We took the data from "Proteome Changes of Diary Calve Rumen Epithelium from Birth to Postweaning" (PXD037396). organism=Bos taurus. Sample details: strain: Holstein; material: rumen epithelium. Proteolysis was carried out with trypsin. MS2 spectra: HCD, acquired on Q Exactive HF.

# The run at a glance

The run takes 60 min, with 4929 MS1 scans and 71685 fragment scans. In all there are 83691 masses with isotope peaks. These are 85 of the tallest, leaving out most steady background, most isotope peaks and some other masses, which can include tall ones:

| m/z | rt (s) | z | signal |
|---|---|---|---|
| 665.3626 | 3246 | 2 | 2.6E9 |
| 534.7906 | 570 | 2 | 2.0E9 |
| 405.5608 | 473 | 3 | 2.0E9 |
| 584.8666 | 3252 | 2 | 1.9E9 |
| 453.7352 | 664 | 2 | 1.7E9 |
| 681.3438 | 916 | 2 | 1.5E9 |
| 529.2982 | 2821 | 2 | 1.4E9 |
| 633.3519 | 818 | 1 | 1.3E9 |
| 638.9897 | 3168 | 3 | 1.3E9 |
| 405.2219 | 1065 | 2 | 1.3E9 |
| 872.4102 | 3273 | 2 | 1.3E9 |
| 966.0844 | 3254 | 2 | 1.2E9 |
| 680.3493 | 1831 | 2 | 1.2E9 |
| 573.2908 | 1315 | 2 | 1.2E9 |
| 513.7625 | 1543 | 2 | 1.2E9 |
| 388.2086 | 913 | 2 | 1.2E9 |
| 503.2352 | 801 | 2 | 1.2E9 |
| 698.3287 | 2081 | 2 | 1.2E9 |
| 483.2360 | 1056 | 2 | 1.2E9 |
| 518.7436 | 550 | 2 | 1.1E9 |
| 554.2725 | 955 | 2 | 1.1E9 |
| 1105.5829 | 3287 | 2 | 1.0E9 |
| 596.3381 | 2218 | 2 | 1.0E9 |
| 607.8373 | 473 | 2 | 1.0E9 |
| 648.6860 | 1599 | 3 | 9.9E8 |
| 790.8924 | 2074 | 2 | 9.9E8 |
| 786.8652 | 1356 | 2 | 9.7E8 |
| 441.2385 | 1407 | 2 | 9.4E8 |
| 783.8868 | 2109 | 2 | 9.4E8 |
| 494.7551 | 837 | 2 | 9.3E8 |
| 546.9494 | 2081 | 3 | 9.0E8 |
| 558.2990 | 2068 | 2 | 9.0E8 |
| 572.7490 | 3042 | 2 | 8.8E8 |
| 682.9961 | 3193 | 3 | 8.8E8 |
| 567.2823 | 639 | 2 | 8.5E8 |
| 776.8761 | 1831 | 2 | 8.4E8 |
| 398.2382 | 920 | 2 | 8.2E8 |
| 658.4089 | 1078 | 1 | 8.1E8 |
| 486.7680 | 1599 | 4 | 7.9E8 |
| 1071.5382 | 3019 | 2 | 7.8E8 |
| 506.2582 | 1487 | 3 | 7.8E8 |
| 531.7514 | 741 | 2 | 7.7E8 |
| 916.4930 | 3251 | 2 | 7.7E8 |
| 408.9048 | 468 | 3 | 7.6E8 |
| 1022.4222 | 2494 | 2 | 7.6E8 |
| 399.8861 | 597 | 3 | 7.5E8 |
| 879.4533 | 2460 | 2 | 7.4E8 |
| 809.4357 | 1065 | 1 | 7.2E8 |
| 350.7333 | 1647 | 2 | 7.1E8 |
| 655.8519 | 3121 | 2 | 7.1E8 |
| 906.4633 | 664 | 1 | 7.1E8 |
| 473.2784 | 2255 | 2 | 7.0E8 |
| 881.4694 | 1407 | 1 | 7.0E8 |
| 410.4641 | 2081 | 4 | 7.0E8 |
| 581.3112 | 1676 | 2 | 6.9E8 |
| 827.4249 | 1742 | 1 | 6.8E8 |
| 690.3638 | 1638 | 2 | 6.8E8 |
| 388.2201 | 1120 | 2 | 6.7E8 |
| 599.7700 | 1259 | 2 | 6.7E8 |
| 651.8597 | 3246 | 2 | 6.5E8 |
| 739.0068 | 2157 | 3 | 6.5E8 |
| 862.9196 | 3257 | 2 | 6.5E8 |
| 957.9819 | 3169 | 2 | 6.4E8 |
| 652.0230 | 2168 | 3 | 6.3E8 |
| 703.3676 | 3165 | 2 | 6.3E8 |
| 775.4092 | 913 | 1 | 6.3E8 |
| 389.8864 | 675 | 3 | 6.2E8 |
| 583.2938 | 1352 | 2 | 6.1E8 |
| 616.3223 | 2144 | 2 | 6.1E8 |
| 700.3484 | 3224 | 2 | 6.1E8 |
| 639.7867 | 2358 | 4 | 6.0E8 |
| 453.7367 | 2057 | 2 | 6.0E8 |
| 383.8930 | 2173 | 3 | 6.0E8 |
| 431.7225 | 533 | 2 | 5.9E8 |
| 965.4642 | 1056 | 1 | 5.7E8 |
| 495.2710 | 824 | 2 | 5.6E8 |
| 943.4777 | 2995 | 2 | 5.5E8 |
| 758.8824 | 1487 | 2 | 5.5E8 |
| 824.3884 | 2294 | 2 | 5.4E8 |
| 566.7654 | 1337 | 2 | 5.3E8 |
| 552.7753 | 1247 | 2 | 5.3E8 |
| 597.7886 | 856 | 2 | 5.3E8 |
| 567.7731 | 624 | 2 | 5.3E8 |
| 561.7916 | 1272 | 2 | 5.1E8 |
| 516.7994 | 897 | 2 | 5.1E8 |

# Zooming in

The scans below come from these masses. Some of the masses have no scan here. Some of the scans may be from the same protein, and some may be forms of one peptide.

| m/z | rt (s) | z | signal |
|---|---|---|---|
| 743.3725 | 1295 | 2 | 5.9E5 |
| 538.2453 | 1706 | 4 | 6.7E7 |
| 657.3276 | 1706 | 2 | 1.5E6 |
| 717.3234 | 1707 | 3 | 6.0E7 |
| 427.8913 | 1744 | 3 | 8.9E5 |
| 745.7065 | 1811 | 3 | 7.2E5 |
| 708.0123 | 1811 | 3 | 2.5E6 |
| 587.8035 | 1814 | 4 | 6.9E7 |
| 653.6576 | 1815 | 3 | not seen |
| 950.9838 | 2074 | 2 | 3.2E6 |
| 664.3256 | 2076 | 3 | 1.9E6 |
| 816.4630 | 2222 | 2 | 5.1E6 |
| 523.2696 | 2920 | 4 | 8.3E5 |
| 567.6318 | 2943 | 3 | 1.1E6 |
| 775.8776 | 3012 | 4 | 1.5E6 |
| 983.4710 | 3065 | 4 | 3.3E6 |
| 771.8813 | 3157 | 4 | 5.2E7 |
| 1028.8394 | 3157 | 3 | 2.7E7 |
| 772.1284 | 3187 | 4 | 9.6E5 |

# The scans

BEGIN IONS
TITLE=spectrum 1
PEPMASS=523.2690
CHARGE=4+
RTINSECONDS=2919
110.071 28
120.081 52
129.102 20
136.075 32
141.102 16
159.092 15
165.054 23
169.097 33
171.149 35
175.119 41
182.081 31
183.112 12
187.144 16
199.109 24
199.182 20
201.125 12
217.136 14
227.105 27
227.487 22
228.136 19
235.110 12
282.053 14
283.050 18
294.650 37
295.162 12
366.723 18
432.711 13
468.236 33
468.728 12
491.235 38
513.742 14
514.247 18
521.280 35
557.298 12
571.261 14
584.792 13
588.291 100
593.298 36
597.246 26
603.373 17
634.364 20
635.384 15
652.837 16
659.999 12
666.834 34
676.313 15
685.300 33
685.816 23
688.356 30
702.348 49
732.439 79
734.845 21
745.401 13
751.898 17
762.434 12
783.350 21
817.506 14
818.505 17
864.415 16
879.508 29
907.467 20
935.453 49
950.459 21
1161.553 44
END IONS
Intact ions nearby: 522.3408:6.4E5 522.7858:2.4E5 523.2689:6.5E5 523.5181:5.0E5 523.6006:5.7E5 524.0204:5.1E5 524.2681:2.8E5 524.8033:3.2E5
Leading candidate: LNLPKPQQIDFAVPANMR plus a calcium ion in place of two protons (+37.947 Da), site not determined (0.40); or none of these (0.60)
Ions assigned: 175.12: y1, 491.24: y4, 588.29: y5, 294.65: y5++, 228.14: b2, 593.30: b10++, 666.83: b11++, 702.35: b12++, 751.90: b13++, 571.26: y5-NH3, 584.79: b10-NH3++, 120.08: F immonium

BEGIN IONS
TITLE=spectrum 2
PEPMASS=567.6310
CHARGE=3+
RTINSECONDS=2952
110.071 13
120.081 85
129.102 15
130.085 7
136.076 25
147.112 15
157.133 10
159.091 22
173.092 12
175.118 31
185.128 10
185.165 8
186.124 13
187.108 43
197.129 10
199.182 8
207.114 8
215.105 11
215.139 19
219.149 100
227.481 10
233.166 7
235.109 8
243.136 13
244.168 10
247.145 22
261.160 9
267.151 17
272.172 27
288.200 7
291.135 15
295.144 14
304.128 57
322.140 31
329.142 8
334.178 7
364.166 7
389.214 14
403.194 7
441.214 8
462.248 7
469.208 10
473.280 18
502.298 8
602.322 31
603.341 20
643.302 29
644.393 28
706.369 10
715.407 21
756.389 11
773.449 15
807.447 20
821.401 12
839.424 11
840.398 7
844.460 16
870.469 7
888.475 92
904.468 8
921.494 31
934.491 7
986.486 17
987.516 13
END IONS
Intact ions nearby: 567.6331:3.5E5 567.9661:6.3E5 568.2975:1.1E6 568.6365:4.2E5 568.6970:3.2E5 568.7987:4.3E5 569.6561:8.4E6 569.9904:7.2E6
Leading candidate: LRDEELTELENALR (0.99)
Ions assigned: 175.12: y1, 288.20: y2, 473.28: y4, 602.32: y5, 715.41: y6, 844.46: y7, 643.30: b5, 756.39: b6, 986.49: b8, 839.42: b7-H2O, 840.40: b7-NH3

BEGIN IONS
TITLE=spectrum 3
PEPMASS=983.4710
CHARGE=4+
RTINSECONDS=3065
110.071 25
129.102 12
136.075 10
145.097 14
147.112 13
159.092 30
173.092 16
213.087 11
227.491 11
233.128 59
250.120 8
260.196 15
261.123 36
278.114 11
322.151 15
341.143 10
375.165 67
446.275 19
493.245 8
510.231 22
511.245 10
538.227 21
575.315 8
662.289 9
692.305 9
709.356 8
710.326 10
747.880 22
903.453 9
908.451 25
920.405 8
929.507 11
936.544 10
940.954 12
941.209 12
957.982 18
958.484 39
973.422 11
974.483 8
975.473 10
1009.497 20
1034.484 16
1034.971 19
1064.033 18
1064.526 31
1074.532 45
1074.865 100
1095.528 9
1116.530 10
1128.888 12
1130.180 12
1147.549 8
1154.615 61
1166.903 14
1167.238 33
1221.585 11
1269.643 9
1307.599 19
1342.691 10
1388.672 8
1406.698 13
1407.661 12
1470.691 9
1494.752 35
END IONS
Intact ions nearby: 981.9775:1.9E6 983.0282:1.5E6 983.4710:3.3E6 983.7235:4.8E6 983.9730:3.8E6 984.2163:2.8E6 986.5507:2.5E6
Leading candidate: ATPYNYPVPLRDDGNMPDVPSHPQDPQGPSLEWLK (0.90)
Ions assigned: 147.11: y1, 260.20: y2, 446.28: y3, 575.32: y4, 929.51: y8, 1154.62: y10, 1269.64: y11, 1494.75: y13, 747.88: y13++, 908.45: y16++, 957.98: y17++, 1064.03: y19++, 1074.53: y29+++, 1128.89: y30+++, 1166.90: y31+++, 173.09: b2, 129.10: y1-H2O, 692.31: b6-H2O, 145.10: a2, 322.15: internal PSH, 341.14: internal PQD, 375.17: internal PYN, 538.23: internal PYNY, 662.29: internal PSHPQD, 110.07: H immonium, 136.08: Y immonium, 159.09: W immonium, 958.48: y17++ M+1, 1064.53: y19++ M+1, 1074.87: y29+++ M+1, 1167.24: y31+++ M+1

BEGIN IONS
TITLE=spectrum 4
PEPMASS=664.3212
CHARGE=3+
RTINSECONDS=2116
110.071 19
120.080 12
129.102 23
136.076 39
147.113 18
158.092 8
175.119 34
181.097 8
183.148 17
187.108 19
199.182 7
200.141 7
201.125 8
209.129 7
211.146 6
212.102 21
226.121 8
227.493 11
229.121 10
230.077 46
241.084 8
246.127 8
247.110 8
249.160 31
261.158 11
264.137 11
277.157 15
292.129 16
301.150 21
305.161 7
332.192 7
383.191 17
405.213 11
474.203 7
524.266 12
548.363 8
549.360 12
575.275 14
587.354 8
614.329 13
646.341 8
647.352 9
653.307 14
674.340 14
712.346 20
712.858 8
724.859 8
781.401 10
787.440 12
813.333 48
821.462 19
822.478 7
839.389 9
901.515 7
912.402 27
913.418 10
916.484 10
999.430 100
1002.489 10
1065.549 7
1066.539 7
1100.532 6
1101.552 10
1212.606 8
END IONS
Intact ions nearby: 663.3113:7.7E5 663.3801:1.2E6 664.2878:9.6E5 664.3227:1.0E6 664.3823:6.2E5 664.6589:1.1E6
Leading candidate: LYQYPNFDEPHAALANK (0.90)
Ions assigned: 147.11: y1, 261.16: y2, 332.19: y3, 587.35: y6, 821.46: y8, 1065.55: y10, 1212.61: y11, 712.35: y13++, 277.16: b2, 405.21: b3, 129.10: y1-H2O, 524.27: y10-H2O++, 249.16: a2, 474.20: internal PNFD, 110.07: H immonium, 120.08: F immonium, 136.08: Y immonium
Probable second peptide in the scan: GGDVSVC[Carbamidomethyl]EWYR/2 at m/z 664.29, with 175.12: y1, 230.08: b3, 653.31: y4, 813.33: y5, 912.40: y6

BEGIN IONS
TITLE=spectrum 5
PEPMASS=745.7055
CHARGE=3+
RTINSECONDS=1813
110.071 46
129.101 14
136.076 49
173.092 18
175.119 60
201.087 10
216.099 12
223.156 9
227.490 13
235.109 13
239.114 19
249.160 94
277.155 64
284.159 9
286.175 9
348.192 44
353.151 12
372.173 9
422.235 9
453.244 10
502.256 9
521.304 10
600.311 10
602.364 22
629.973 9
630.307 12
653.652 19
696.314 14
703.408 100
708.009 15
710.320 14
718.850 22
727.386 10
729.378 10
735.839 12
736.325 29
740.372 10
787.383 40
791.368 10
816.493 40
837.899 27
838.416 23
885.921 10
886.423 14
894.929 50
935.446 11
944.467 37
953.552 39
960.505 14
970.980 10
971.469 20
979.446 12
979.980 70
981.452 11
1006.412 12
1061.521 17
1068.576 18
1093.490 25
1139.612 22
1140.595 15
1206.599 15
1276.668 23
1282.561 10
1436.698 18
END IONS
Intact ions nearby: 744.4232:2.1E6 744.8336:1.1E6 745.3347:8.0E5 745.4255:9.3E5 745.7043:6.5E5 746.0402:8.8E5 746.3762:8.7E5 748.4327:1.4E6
Leading candidate: LYAVNTHC[Carbamidomethyl]HADHITGSGLLR (0.99)
Ions assigned: 175.12: y1, 602.36: y6, 703.41: y7, 816.49: y8, 953.55: y9, 1068.58: y10, 1139.61: y11, 1276.67: y12, 1436.70: y13, 718.85: y13++, 787.38: y14++, 837.90: y15++, 894.93: y16++, 944.47: y17++, 979.98: y18++, 1061.52: y19++, 708.01: y19+++, 277.16: b2, 348.19: b3, 1282.56: b11, 710.32: b12++, 885.92: y16-H2O++, 886.42: y16-NH3++, 935.45: y17-H2O++, 970.98: y18-H2O++, 971.47: y18-NH3++, 249.16: a2, 216.10: internal NT, 235.11: internal YA, 239.11: internal TH, 110.07: H immonium, 136.08: Y immonium

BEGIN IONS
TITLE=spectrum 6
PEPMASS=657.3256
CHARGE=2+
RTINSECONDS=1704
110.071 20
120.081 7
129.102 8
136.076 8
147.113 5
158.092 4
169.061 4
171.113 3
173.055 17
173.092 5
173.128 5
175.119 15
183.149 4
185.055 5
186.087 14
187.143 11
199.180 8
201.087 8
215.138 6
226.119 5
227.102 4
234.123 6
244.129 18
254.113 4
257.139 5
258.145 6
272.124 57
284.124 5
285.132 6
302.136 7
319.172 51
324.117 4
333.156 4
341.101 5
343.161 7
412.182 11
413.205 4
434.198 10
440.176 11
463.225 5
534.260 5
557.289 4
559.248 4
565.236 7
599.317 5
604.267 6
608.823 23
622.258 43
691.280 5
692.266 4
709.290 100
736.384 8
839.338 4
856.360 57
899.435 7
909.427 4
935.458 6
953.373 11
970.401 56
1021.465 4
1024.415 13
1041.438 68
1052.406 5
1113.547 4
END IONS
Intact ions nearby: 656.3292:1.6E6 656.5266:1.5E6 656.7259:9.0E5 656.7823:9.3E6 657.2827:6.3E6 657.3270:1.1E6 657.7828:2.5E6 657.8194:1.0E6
Leading candidate: AETLYHSVHEK (0.75); or none of these (0.25)
Ions assigned: 147.11: y1, 599.32: y5, 736.38: y6, 899.44: y7, 557.29: y9++, 201.09: b2, 302.14: b3, 129.10: y1-H2O, 258.15: y2-H2O, 284.12: b3-H2O, 173.09: a2, 110.07: H immonium, 136.08: Y immonium

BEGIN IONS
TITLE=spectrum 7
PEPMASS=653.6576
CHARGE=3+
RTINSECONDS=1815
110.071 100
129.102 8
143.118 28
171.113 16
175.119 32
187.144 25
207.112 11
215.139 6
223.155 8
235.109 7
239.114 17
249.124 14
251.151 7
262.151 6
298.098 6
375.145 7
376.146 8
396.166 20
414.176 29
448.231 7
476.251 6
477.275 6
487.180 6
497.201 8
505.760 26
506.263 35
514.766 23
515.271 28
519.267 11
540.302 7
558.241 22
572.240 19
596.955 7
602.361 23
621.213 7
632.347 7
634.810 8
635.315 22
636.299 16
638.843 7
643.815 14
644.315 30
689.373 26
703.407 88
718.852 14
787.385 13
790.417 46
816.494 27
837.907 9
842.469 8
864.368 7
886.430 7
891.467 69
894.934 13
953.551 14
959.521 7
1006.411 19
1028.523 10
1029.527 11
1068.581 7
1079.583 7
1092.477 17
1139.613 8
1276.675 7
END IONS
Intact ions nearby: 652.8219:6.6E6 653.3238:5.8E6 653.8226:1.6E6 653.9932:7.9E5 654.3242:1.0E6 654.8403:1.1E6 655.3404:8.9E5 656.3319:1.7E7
Relative to scan 5, this peptide measures about 276.14 Da lighter. Shared peaks include that scan's y9, y10, y11, y12, y13++, y14++, y15++ and y16++. Moved by the same mass, divided by the ion's charge: scan 5's b11 to 1006.41 (b9 here), b12++ to 572.24 (b10++ here).
Leading candidate: AVNTHC[Carbamidomethyl]HADHITGSGLLR (0.99)
Ions assigned: 175.12: y1, 602.36: y6, 703.41: y7, 816.49: y8, 953.55: y9, 477.28: y9++, 1068.58: y10, 1139.61: y11, 1276.68: y12, 638.84: y12++, 718.85: y13++, 787.39: y14++, 837.91: y15++, 894.93: y16++, 596.96: y16+++, 171.11: b2, 1006.41: b9, 572.24: b10++, 143.12: a2, 187.14: internal IT-CO, 215.14: internal IT, 223.16: internal HI-CO, 239.11: internal TH, 251.15: internal HI, 298.10: internal HC[Carbamidomethyl], 110.07: H immonium

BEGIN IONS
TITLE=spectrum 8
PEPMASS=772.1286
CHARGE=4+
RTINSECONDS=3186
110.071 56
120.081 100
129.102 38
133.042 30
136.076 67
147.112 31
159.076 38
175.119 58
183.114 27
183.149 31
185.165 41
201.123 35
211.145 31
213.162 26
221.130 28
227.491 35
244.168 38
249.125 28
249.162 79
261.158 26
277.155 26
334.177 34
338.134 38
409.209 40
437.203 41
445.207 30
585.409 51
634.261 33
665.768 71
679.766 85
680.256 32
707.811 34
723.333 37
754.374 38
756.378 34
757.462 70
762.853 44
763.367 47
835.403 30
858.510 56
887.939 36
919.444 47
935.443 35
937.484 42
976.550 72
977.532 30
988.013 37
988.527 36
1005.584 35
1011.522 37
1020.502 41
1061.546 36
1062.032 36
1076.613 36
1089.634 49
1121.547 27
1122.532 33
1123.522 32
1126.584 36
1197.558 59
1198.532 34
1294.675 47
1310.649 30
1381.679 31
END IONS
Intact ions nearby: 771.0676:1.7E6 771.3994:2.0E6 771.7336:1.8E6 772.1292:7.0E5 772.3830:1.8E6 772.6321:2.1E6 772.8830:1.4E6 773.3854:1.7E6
Leading candidate: ASPGHTPGC[Carbamidomethyl]VTFVLN[Deamidated]DHSMAFTGDALLIR (0.85); or none of these (0.15)
Ions assigned: 175.12: y1, 585.41: y5, 757.46: y7, 858.51: y8, 1005.58: y9, 1076.61: y10, 1294.68: y12, 887.94: y16++, 937.48: y17++, 1061.55: y19++, 754.37: y28++++, 159.08: b2, 988.53: y9-NH3, 110.07: H immonium, 120.08: F immonium, 133.04: C(cam) immonium

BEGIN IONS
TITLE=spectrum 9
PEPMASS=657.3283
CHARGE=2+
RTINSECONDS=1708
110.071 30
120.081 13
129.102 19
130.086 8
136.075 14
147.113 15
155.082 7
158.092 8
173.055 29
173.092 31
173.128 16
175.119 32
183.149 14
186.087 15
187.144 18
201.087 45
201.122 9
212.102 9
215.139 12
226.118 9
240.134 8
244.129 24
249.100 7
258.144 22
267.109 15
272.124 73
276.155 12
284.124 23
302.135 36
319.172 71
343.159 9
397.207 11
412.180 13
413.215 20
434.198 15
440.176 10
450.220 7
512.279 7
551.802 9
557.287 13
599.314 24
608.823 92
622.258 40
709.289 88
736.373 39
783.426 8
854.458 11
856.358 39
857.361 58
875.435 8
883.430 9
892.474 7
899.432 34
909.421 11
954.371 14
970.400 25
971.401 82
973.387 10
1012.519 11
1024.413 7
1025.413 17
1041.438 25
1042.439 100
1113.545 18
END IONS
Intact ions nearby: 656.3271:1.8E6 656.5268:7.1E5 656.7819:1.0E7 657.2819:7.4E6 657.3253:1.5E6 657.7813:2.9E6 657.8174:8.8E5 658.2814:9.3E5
Leading candidate: AETLYHSVHEK (0.99)
Ions assigned: 147.11: y1, 276.16: y2, 413.22: y3, 512.28: y4, 599.31: y5, 736.37: y6, 899.43: y7, 450.22: y7++, 1012.52: y8, 557.29: y9++, 201.09: b2, 302.14: b3, 129.10: y1-H2O, 130.09: y1-NH3, 258.14: y2-H2O, 284.12: b3-H2O, 397.21: b4-H2O, 883.43: b8-H2O, 173.09: a2, 110.07: H immonium, 136.08: Y immonium

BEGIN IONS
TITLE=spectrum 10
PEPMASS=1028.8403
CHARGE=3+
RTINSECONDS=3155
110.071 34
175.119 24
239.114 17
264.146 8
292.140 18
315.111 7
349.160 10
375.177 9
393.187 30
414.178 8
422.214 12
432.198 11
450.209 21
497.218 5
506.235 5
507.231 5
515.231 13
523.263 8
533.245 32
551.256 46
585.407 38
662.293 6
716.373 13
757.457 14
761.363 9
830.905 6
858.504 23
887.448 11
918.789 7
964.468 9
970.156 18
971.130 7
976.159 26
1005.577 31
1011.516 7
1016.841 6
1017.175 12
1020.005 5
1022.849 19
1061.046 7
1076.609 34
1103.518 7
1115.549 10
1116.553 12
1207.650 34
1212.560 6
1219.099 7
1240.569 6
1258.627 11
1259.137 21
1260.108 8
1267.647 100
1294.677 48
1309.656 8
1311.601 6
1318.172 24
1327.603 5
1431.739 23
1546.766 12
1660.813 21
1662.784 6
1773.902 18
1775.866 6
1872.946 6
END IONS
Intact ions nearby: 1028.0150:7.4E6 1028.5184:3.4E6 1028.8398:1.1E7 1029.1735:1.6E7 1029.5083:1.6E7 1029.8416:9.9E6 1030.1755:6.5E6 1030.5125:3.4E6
Against scan 8, the neutral mass is about 0.99 Da lighter. Recurring here: that scan's y1, y5, y7, y8, y9, y10 and y12. Shifted by that mass, divided by the ion's charge: that scan's y16++ to 887.45, y19++ to 1061.05.
Leading candidate: ASPGHTPGC[Carbamidomethyl]VTFVLNDHSMAFTGDALLIR (0.99)
Ions assigned: 175.12: y1, 585.41: y5, 757.46: y7, 858.50: y8, 1005.58: y9, 1076.61: y10, 1207.65: y11, 1294.68: y12, 1431.74: y13, 716.37: y13++, 1546.77: y14, 1660.81: y15, 830.91: y15++, 1773.90: y16, 887.45: y16++, 1872.95: y17, 1061.05: y19++, 1219.10: y22++, 450.21: b5, 551.26: b6, 533.25: b11++, 1212.56: b12, 1311.60: b13, 1258.63: y23-H2O++, 1309.66: y24-NH3++, 432.20: b5-H2O, 761.36: b15-NH3++, 422.21: a5, 523.26: a6, 1022.85: parent-H2O+++, 239.11: internal HT, 292.14: internal PGH, 315.11: internal PGC[Carbamidomethyl], 393.19: internal PGHT, 414.18: internal PGC[Carbamidomethyl]V, 515.23: internal PGC[Carbamidomethyl]VT, 662.29: internal PGC[Carbamidomethyl]VTF, 110.07: H immonium, 1259.14: y23-H2O++ M+1

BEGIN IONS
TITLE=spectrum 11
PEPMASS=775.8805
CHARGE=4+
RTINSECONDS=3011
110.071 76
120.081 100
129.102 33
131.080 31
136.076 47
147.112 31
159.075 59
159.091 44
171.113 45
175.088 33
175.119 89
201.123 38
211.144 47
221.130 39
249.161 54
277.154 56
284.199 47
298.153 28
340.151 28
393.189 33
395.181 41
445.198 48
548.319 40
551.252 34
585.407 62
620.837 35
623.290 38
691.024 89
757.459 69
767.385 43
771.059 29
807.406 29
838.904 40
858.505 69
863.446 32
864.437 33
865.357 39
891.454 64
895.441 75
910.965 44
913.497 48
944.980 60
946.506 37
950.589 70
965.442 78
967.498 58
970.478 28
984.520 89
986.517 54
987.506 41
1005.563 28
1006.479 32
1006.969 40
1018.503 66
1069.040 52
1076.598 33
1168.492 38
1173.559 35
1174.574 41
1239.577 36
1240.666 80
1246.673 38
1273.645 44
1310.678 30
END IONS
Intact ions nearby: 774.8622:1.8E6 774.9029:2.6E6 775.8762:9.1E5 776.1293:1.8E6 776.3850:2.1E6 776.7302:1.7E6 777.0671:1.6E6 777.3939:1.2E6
Compared with scan 10, the neutral mass is about 15.99 Da heavier. The peaks in common include that scan's b6, y1, y5, y7, y8, y9 and y10. Shifted by that mass, divided by the ion's charge: scan 10's y12 to 1310.68, y15++ to 838.90, y16++ to 895.44, y19++ to 1069.04.
Leading candidate: ASPGHTPGC[Carbamidomethyl]VTFVLNDHSM[Oxidation]AFTGDALLIR (0.99)
Ions assigned: 175.12: y1, 585.41: y5, 757.46: y7, 858.51: y8, 1005.56: y9, 1076.60: y10, 1310.68: y12, 838.90: y15++, 895.44: y16++, 944.98: y17++, 1018.50: y18++, 1069.04: y19++, 159.08: b2, 551.25: b6, 865.36: b9, 1246.67: y12-CH4SO, 863.45: y16-CH4SO++, 986.52: y18-CH4SO++, 131.08: a2, 393.19: internal PGHT, 110.07: H immonium, 120.08: F immonium
Probable second peptide in the scan: WAHLDIAGVMTNKDEVPYLR/3 at m/z 776.73, with 395.18: b3, 548.32: y4, 623.29: b5, 864.44: b8, 891.45: y7

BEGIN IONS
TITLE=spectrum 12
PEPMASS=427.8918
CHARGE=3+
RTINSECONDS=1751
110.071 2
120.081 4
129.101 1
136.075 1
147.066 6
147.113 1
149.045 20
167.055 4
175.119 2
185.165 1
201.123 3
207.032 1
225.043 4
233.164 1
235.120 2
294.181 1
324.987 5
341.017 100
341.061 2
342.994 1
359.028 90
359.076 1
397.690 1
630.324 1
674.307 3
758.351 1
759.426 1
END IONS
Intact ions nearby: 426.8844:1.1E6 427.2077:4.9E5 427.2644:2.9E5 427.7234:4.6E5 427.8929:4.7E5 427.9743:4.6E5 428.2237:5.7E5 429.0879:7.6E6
Leading candidate: FLLPHPEDASR (0.60); or none of these (0.40)
Ions assigned: 175.12: y1, 674.31: y6, 233.16: a2, 110.07: H immonium, 120.08: F immonium

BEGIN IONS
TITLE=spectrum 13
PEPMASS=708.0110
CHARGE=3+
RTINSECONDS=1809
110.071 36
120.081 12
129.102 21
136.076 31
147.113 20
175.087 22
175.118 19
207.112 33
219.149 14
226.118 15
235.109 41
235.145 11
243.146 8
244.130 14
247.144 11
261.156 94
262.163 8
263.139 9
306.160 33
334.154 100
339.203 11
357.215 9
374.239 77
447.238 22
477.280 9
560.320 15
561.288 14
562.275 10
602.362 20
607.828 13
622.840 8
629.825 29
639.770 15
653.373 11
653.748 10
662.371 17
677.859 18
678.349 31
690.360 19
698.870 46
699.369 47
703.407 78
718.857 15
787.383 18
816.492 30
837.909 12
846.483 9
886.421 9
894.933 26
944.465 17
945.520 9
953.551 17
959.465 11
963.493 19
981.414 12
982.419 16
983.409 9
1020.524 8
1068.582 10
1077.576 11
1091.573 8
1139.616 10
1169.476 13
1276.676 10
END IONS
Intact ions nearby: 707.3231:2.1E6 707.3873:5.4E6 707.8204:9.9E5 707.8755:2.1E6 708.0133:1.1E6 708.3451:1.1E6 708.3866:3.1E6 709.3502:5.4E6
Compared with scan 5, the neutral mass is about 113.08 Da lighter. Recurring here: scan 5's y10, y11, y12, y13++, y14++, y15++, y16++ and y17++. Moved by the same mass: that scan's b3 to 235.11 (b2 here), b11 to 1169.48 (b10 here).
Leading candidate: YAVNTHC[Carbamidomethyl]HADHITGSGLLR (0.99)
Ions assigned: 175.12: y1, 602.36: y6, 703.41: y7, 816.49: y8, 953.55: y9, 477.28: y9++, 1068.58: y10, 1139.62: y11, 1276.68: y12, 718.86: y13++, 787.38: y14++, 837.91: y15++, 894.93: y16++, 944.47: y17++, 235.11: b2, 983.41: b8, 1169.48: b10, 886.42: y16-NH3++, 207.11: a2, 110.07: H immonium, 136.08: Y immonium

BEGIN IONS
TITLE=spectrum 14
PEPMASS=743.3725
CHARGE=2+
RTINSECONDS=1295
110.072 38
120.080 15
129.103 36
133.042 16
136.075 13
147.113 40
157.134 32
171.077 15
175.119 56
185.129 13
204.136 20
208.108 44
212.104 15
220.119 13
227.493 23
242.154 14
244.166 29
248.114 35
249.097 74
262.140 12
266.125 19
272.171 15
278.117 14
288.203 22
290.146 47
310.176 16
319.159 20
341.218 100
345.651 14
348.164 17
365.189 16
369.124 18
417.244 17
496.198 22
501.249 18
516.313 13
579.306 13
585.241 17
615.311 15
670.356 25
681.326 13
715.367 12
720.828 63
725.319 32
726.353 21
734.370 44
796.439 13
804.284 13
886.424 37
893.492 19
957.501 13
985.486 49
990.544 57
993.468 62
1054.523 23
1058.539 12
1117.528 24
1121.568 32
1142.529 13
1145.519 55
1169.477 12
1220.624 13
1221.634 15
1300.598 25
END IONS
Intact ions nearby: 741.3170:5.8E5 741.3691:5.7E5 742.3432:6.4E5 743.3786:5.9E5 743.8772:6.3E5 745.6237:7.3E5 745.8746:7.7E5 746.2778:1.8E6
Leading candidate: QHVKPLFNMEDK (0.90)
Ions assigned: 147.11: y1, 262.14: y2, 993.47: y8, 1121.57: y9, 266.13: b2, 365.19: b3, 129.10: y1-H2O, 248.11: b2-H2O, 249.10: b2-NH3, 348.16: b3-NH3, 734.37: parent-H2O++, 110.07: H immonium, 120.08: F immonium

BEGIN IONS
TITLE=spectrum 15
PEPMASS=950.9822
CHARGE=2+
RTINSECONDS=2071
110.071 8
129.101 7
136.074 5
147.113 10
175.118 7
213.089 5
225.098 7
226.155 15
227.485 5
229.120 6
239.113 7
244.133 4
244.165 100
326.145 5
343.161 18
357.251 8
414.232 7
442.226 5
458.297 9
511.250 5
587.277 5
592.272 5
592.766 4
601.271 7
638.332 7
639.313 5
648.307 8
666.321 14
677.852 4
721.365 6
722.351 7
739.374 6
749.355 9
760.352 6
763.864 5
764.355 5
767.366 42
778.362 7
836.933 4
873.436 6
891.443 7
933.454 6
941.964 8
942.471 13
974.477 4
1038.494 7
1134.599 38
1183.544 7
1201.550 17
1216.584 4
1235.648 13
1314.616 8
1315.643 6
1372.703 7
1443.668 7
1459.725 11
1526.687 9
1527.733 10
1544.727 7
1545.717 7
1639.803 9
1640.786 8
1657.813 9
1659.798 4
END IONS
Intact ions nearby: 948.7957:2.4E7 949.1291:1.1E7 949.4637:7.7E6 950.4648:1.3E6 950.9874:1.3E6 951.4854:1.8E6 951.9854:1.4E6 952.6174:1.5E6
Leading candidate: LDNVSHTPSSYIETLPK (0.99)
Ions assigned: 147.11: y1, 244.17: y2, 357.25: y3, 458.30: y4, 1134.60: y10, 1235.65: y11, 1372.70: y12, 1459.73: y13, 836.93: y15++, 229.12: b2, 343.16: b3, 442.23: b4, 666.32: b6, 767.37: b7, 1038.49: b10, 1201.55: b11, 601.27: b11++, 1314.62: b12, 1443.67: b13, 722.35: b13++, 1544.73: b14, 1657.81: b15, 129.10: y1-H2O, 226.16: y2-H2O, 677.85: y12-H2O++, 721.37: y13-H2O++, 511.25: b5-H2O, 648.31: b6-H2O, 749.36: b7-H2O, 933.45: b9-H2O, 1183.54: b11-H2O, 592.27: b11-H2O++, 592.77: b11-NH3++, 1526.69: b14-H2O, 763.86: b14-H2O++, 764.36: b14-NH3++, 1639.80: b15-H2O, 1640.79: b15-NH3, 414.23: a4, 739.37: a7, 941.96: parent-H2O++, 942.47: parent-NH3++, 225.10: internal SH, 239.11: internal HT, 326.15: internal SHT, 110.07: H immonium, 136.07: Y immonium

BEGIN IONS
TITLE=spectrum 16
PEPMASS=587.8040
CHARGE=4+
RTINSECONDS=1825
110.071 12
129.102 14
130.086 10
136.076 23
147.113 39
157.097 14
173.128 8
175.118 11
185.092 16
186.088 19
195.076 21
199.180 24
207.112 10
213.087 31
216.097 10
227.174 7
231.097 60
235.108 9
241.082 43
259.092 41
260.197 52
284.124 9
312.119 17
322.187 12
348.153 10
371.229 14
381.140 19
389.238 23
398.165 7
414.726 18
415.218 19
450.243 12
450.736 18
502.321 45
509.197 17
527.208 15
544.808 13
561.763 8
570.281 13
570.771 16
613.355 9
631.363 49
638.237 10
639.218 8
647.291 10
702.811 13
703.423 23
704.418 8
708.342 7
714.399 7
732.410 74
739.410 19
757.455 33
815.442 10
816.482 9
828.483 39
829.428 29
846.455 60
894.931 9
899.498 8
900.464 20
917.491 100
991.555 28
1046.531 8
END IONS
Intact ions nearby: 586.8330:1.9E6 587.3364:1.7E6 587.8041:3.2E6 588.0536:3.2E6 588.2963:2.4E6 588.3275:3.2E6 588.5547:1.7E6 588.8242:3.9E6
Relative to scan 5, the neutral mass is about 113.09 Da heavier. The peaks in common include that scan's y1, y8 and y16++.
Leading candidate: LLYAVNTHC[Carbamidomethyl]HADHITGSGLLR (0.70); or none of these (0.30)
Ions assigned: 175.12: y1, 816.48: y8, 894.93: y16++, 227.17: b2, 199.18: a2, 110.07: H immonium, 136.08: Y immonium

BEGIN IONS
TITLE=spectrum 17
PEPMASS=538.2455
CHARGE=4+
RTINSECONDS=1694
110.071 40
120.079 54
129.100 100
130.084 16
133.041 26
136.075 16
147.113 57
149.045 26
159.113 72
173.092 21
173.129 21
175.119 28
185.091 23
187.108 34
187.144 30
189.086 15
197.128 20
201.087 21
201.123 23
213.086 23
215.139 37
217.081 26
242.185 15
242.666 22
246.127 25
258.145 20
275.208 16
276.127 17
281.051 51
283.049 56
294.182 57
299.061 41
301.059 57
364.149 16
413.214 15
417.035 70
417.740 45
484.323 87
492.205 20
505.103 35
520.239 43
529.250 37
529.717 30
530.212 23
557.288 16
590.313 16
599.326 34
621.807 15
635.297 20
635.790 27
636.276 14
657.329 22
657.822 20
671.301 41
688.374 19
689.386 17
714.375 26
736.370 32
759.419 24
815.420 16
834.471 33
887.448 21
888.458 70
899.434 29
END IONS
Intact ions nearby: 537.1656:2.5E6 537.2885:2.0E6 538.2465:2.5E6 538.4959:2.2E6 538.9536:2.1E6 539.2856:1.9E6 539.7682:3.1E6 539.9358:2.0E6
Relative to scan 9, this peptide measures about 836.31 Da heavier. The two peak together, so the shorter may have broken off the longer in the ion source. Shared peaks include that scan's y1, y3, y6, y7 and y9++.
Leading candidate: TDFQQGC[Carbamidomethyl]AETLYHSVHEK (0.99)
Ions assigned: 147.11: y1, 413.21: y3, 736.37: y6, 246.13: y6+++, 899.43: y7, 557.29: y9++, 621.81: y10++, 657.33: y11++, 217.08: b2, 364.15: b3, 492.21: b4, 130.08: y1-NH3, 258.15: y2-H2O, 189.09: a2, 110.07: H immonium, 120.08: F immonium, 133.04: C(cam) immonium, 136.08: Y immonium

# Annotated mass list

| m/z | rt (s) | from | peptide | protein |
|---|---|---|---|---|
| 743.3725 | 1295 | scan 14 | QHVKPLFNMEDK | BLMH |
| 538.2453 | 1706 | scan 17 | TDFQQGC[Carbamidomethyl]AETLYHSVHEK | ETHE1 |
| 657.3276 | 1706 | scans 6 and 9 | AETLYHSVHEK | ETHE1 |
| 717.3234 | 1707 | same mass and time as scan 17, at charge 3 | TDFQQGC[Carbamidomethyl]AETLYHSVHEK | ETHE1 |
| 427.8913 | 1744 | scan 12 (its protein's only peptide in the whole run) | FLLPHPEDASR (uncertain) | CYP26A1, if the peptide is right (rests on one peptide) |
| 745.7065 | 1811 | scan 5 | LYAVNTHC[Carbamidomethyl]HADHITGSGLLR | ETHE1 |
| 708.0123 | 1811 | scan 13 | YAVNTHC[Carbamidomethyl]HADHITGSGLLR | ETHE1 |
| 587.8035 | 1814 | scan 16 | LLYAVNTHC[Carbamidomethyl]HADHITGSGLLR (uncertain) | ETHE1, if the peptide is right |
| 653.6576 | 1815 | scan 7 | AVNTHC[Carbamidomethyl]HADHITGSGLLR | ETHE1 |
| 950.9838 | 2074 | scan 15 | LDNVSHTPSSYIETLPK | NAP1L4 |
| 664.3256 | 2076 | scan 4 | LYQYPNFDEPHAALANK | EIF2A |
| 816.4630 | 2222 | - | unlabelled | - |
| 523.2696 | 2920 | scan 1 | LNLPKPQQIDFAVPANMR with a calcium ion in place of two protons (+37.947 Da); the site is not settled (only a guess) | ETHE1, if the peptide is right |
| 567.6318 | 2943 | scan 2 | LRDEELTELENALR | TRADD |
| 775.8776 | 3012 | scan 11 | ASPGHTPGC[Carbamidomethyl]VTFVLNDHSM[Oxidation]AFTGDALLIR | ETHE1 |
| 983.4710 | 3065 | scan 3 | ATPYNYPVPLRDDGNMPDVPSHPQDPQGPSLEWLK | NADH dehydrogenase [ubiquinone] 1 alpha subcomplex subunit 3 (A0AAF6YRD4) |
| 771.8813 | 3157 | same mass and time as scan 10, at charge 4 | ASPGHTPGC[Carbamidomethyl]VTFVLNDHSMAFTGDALLIR | ETHE1 |
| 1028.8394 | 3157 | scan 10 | ASPGHTPGC[Carbamidomethyl]VTFVLNDHSMAFTGDALLIR | ETHE1 |
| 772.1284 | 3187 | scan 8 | ASPGHTPGC[Carbamidomethyl]VTFVLN[Deamidated]DHSMAFTGDALLIR | ETHE1 |

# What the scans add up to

- Scans 5, 7, 8, 9, 10, 11, 13 and 17: 6 peptides of Persulfide dioxygenase ETHE1, mitochondrial (ETHE1, Q3T094). These scans cover residues 73-92, 131-159 and 164-181 of its 254 residues. Scans 1, 6 and 16 may belong here too.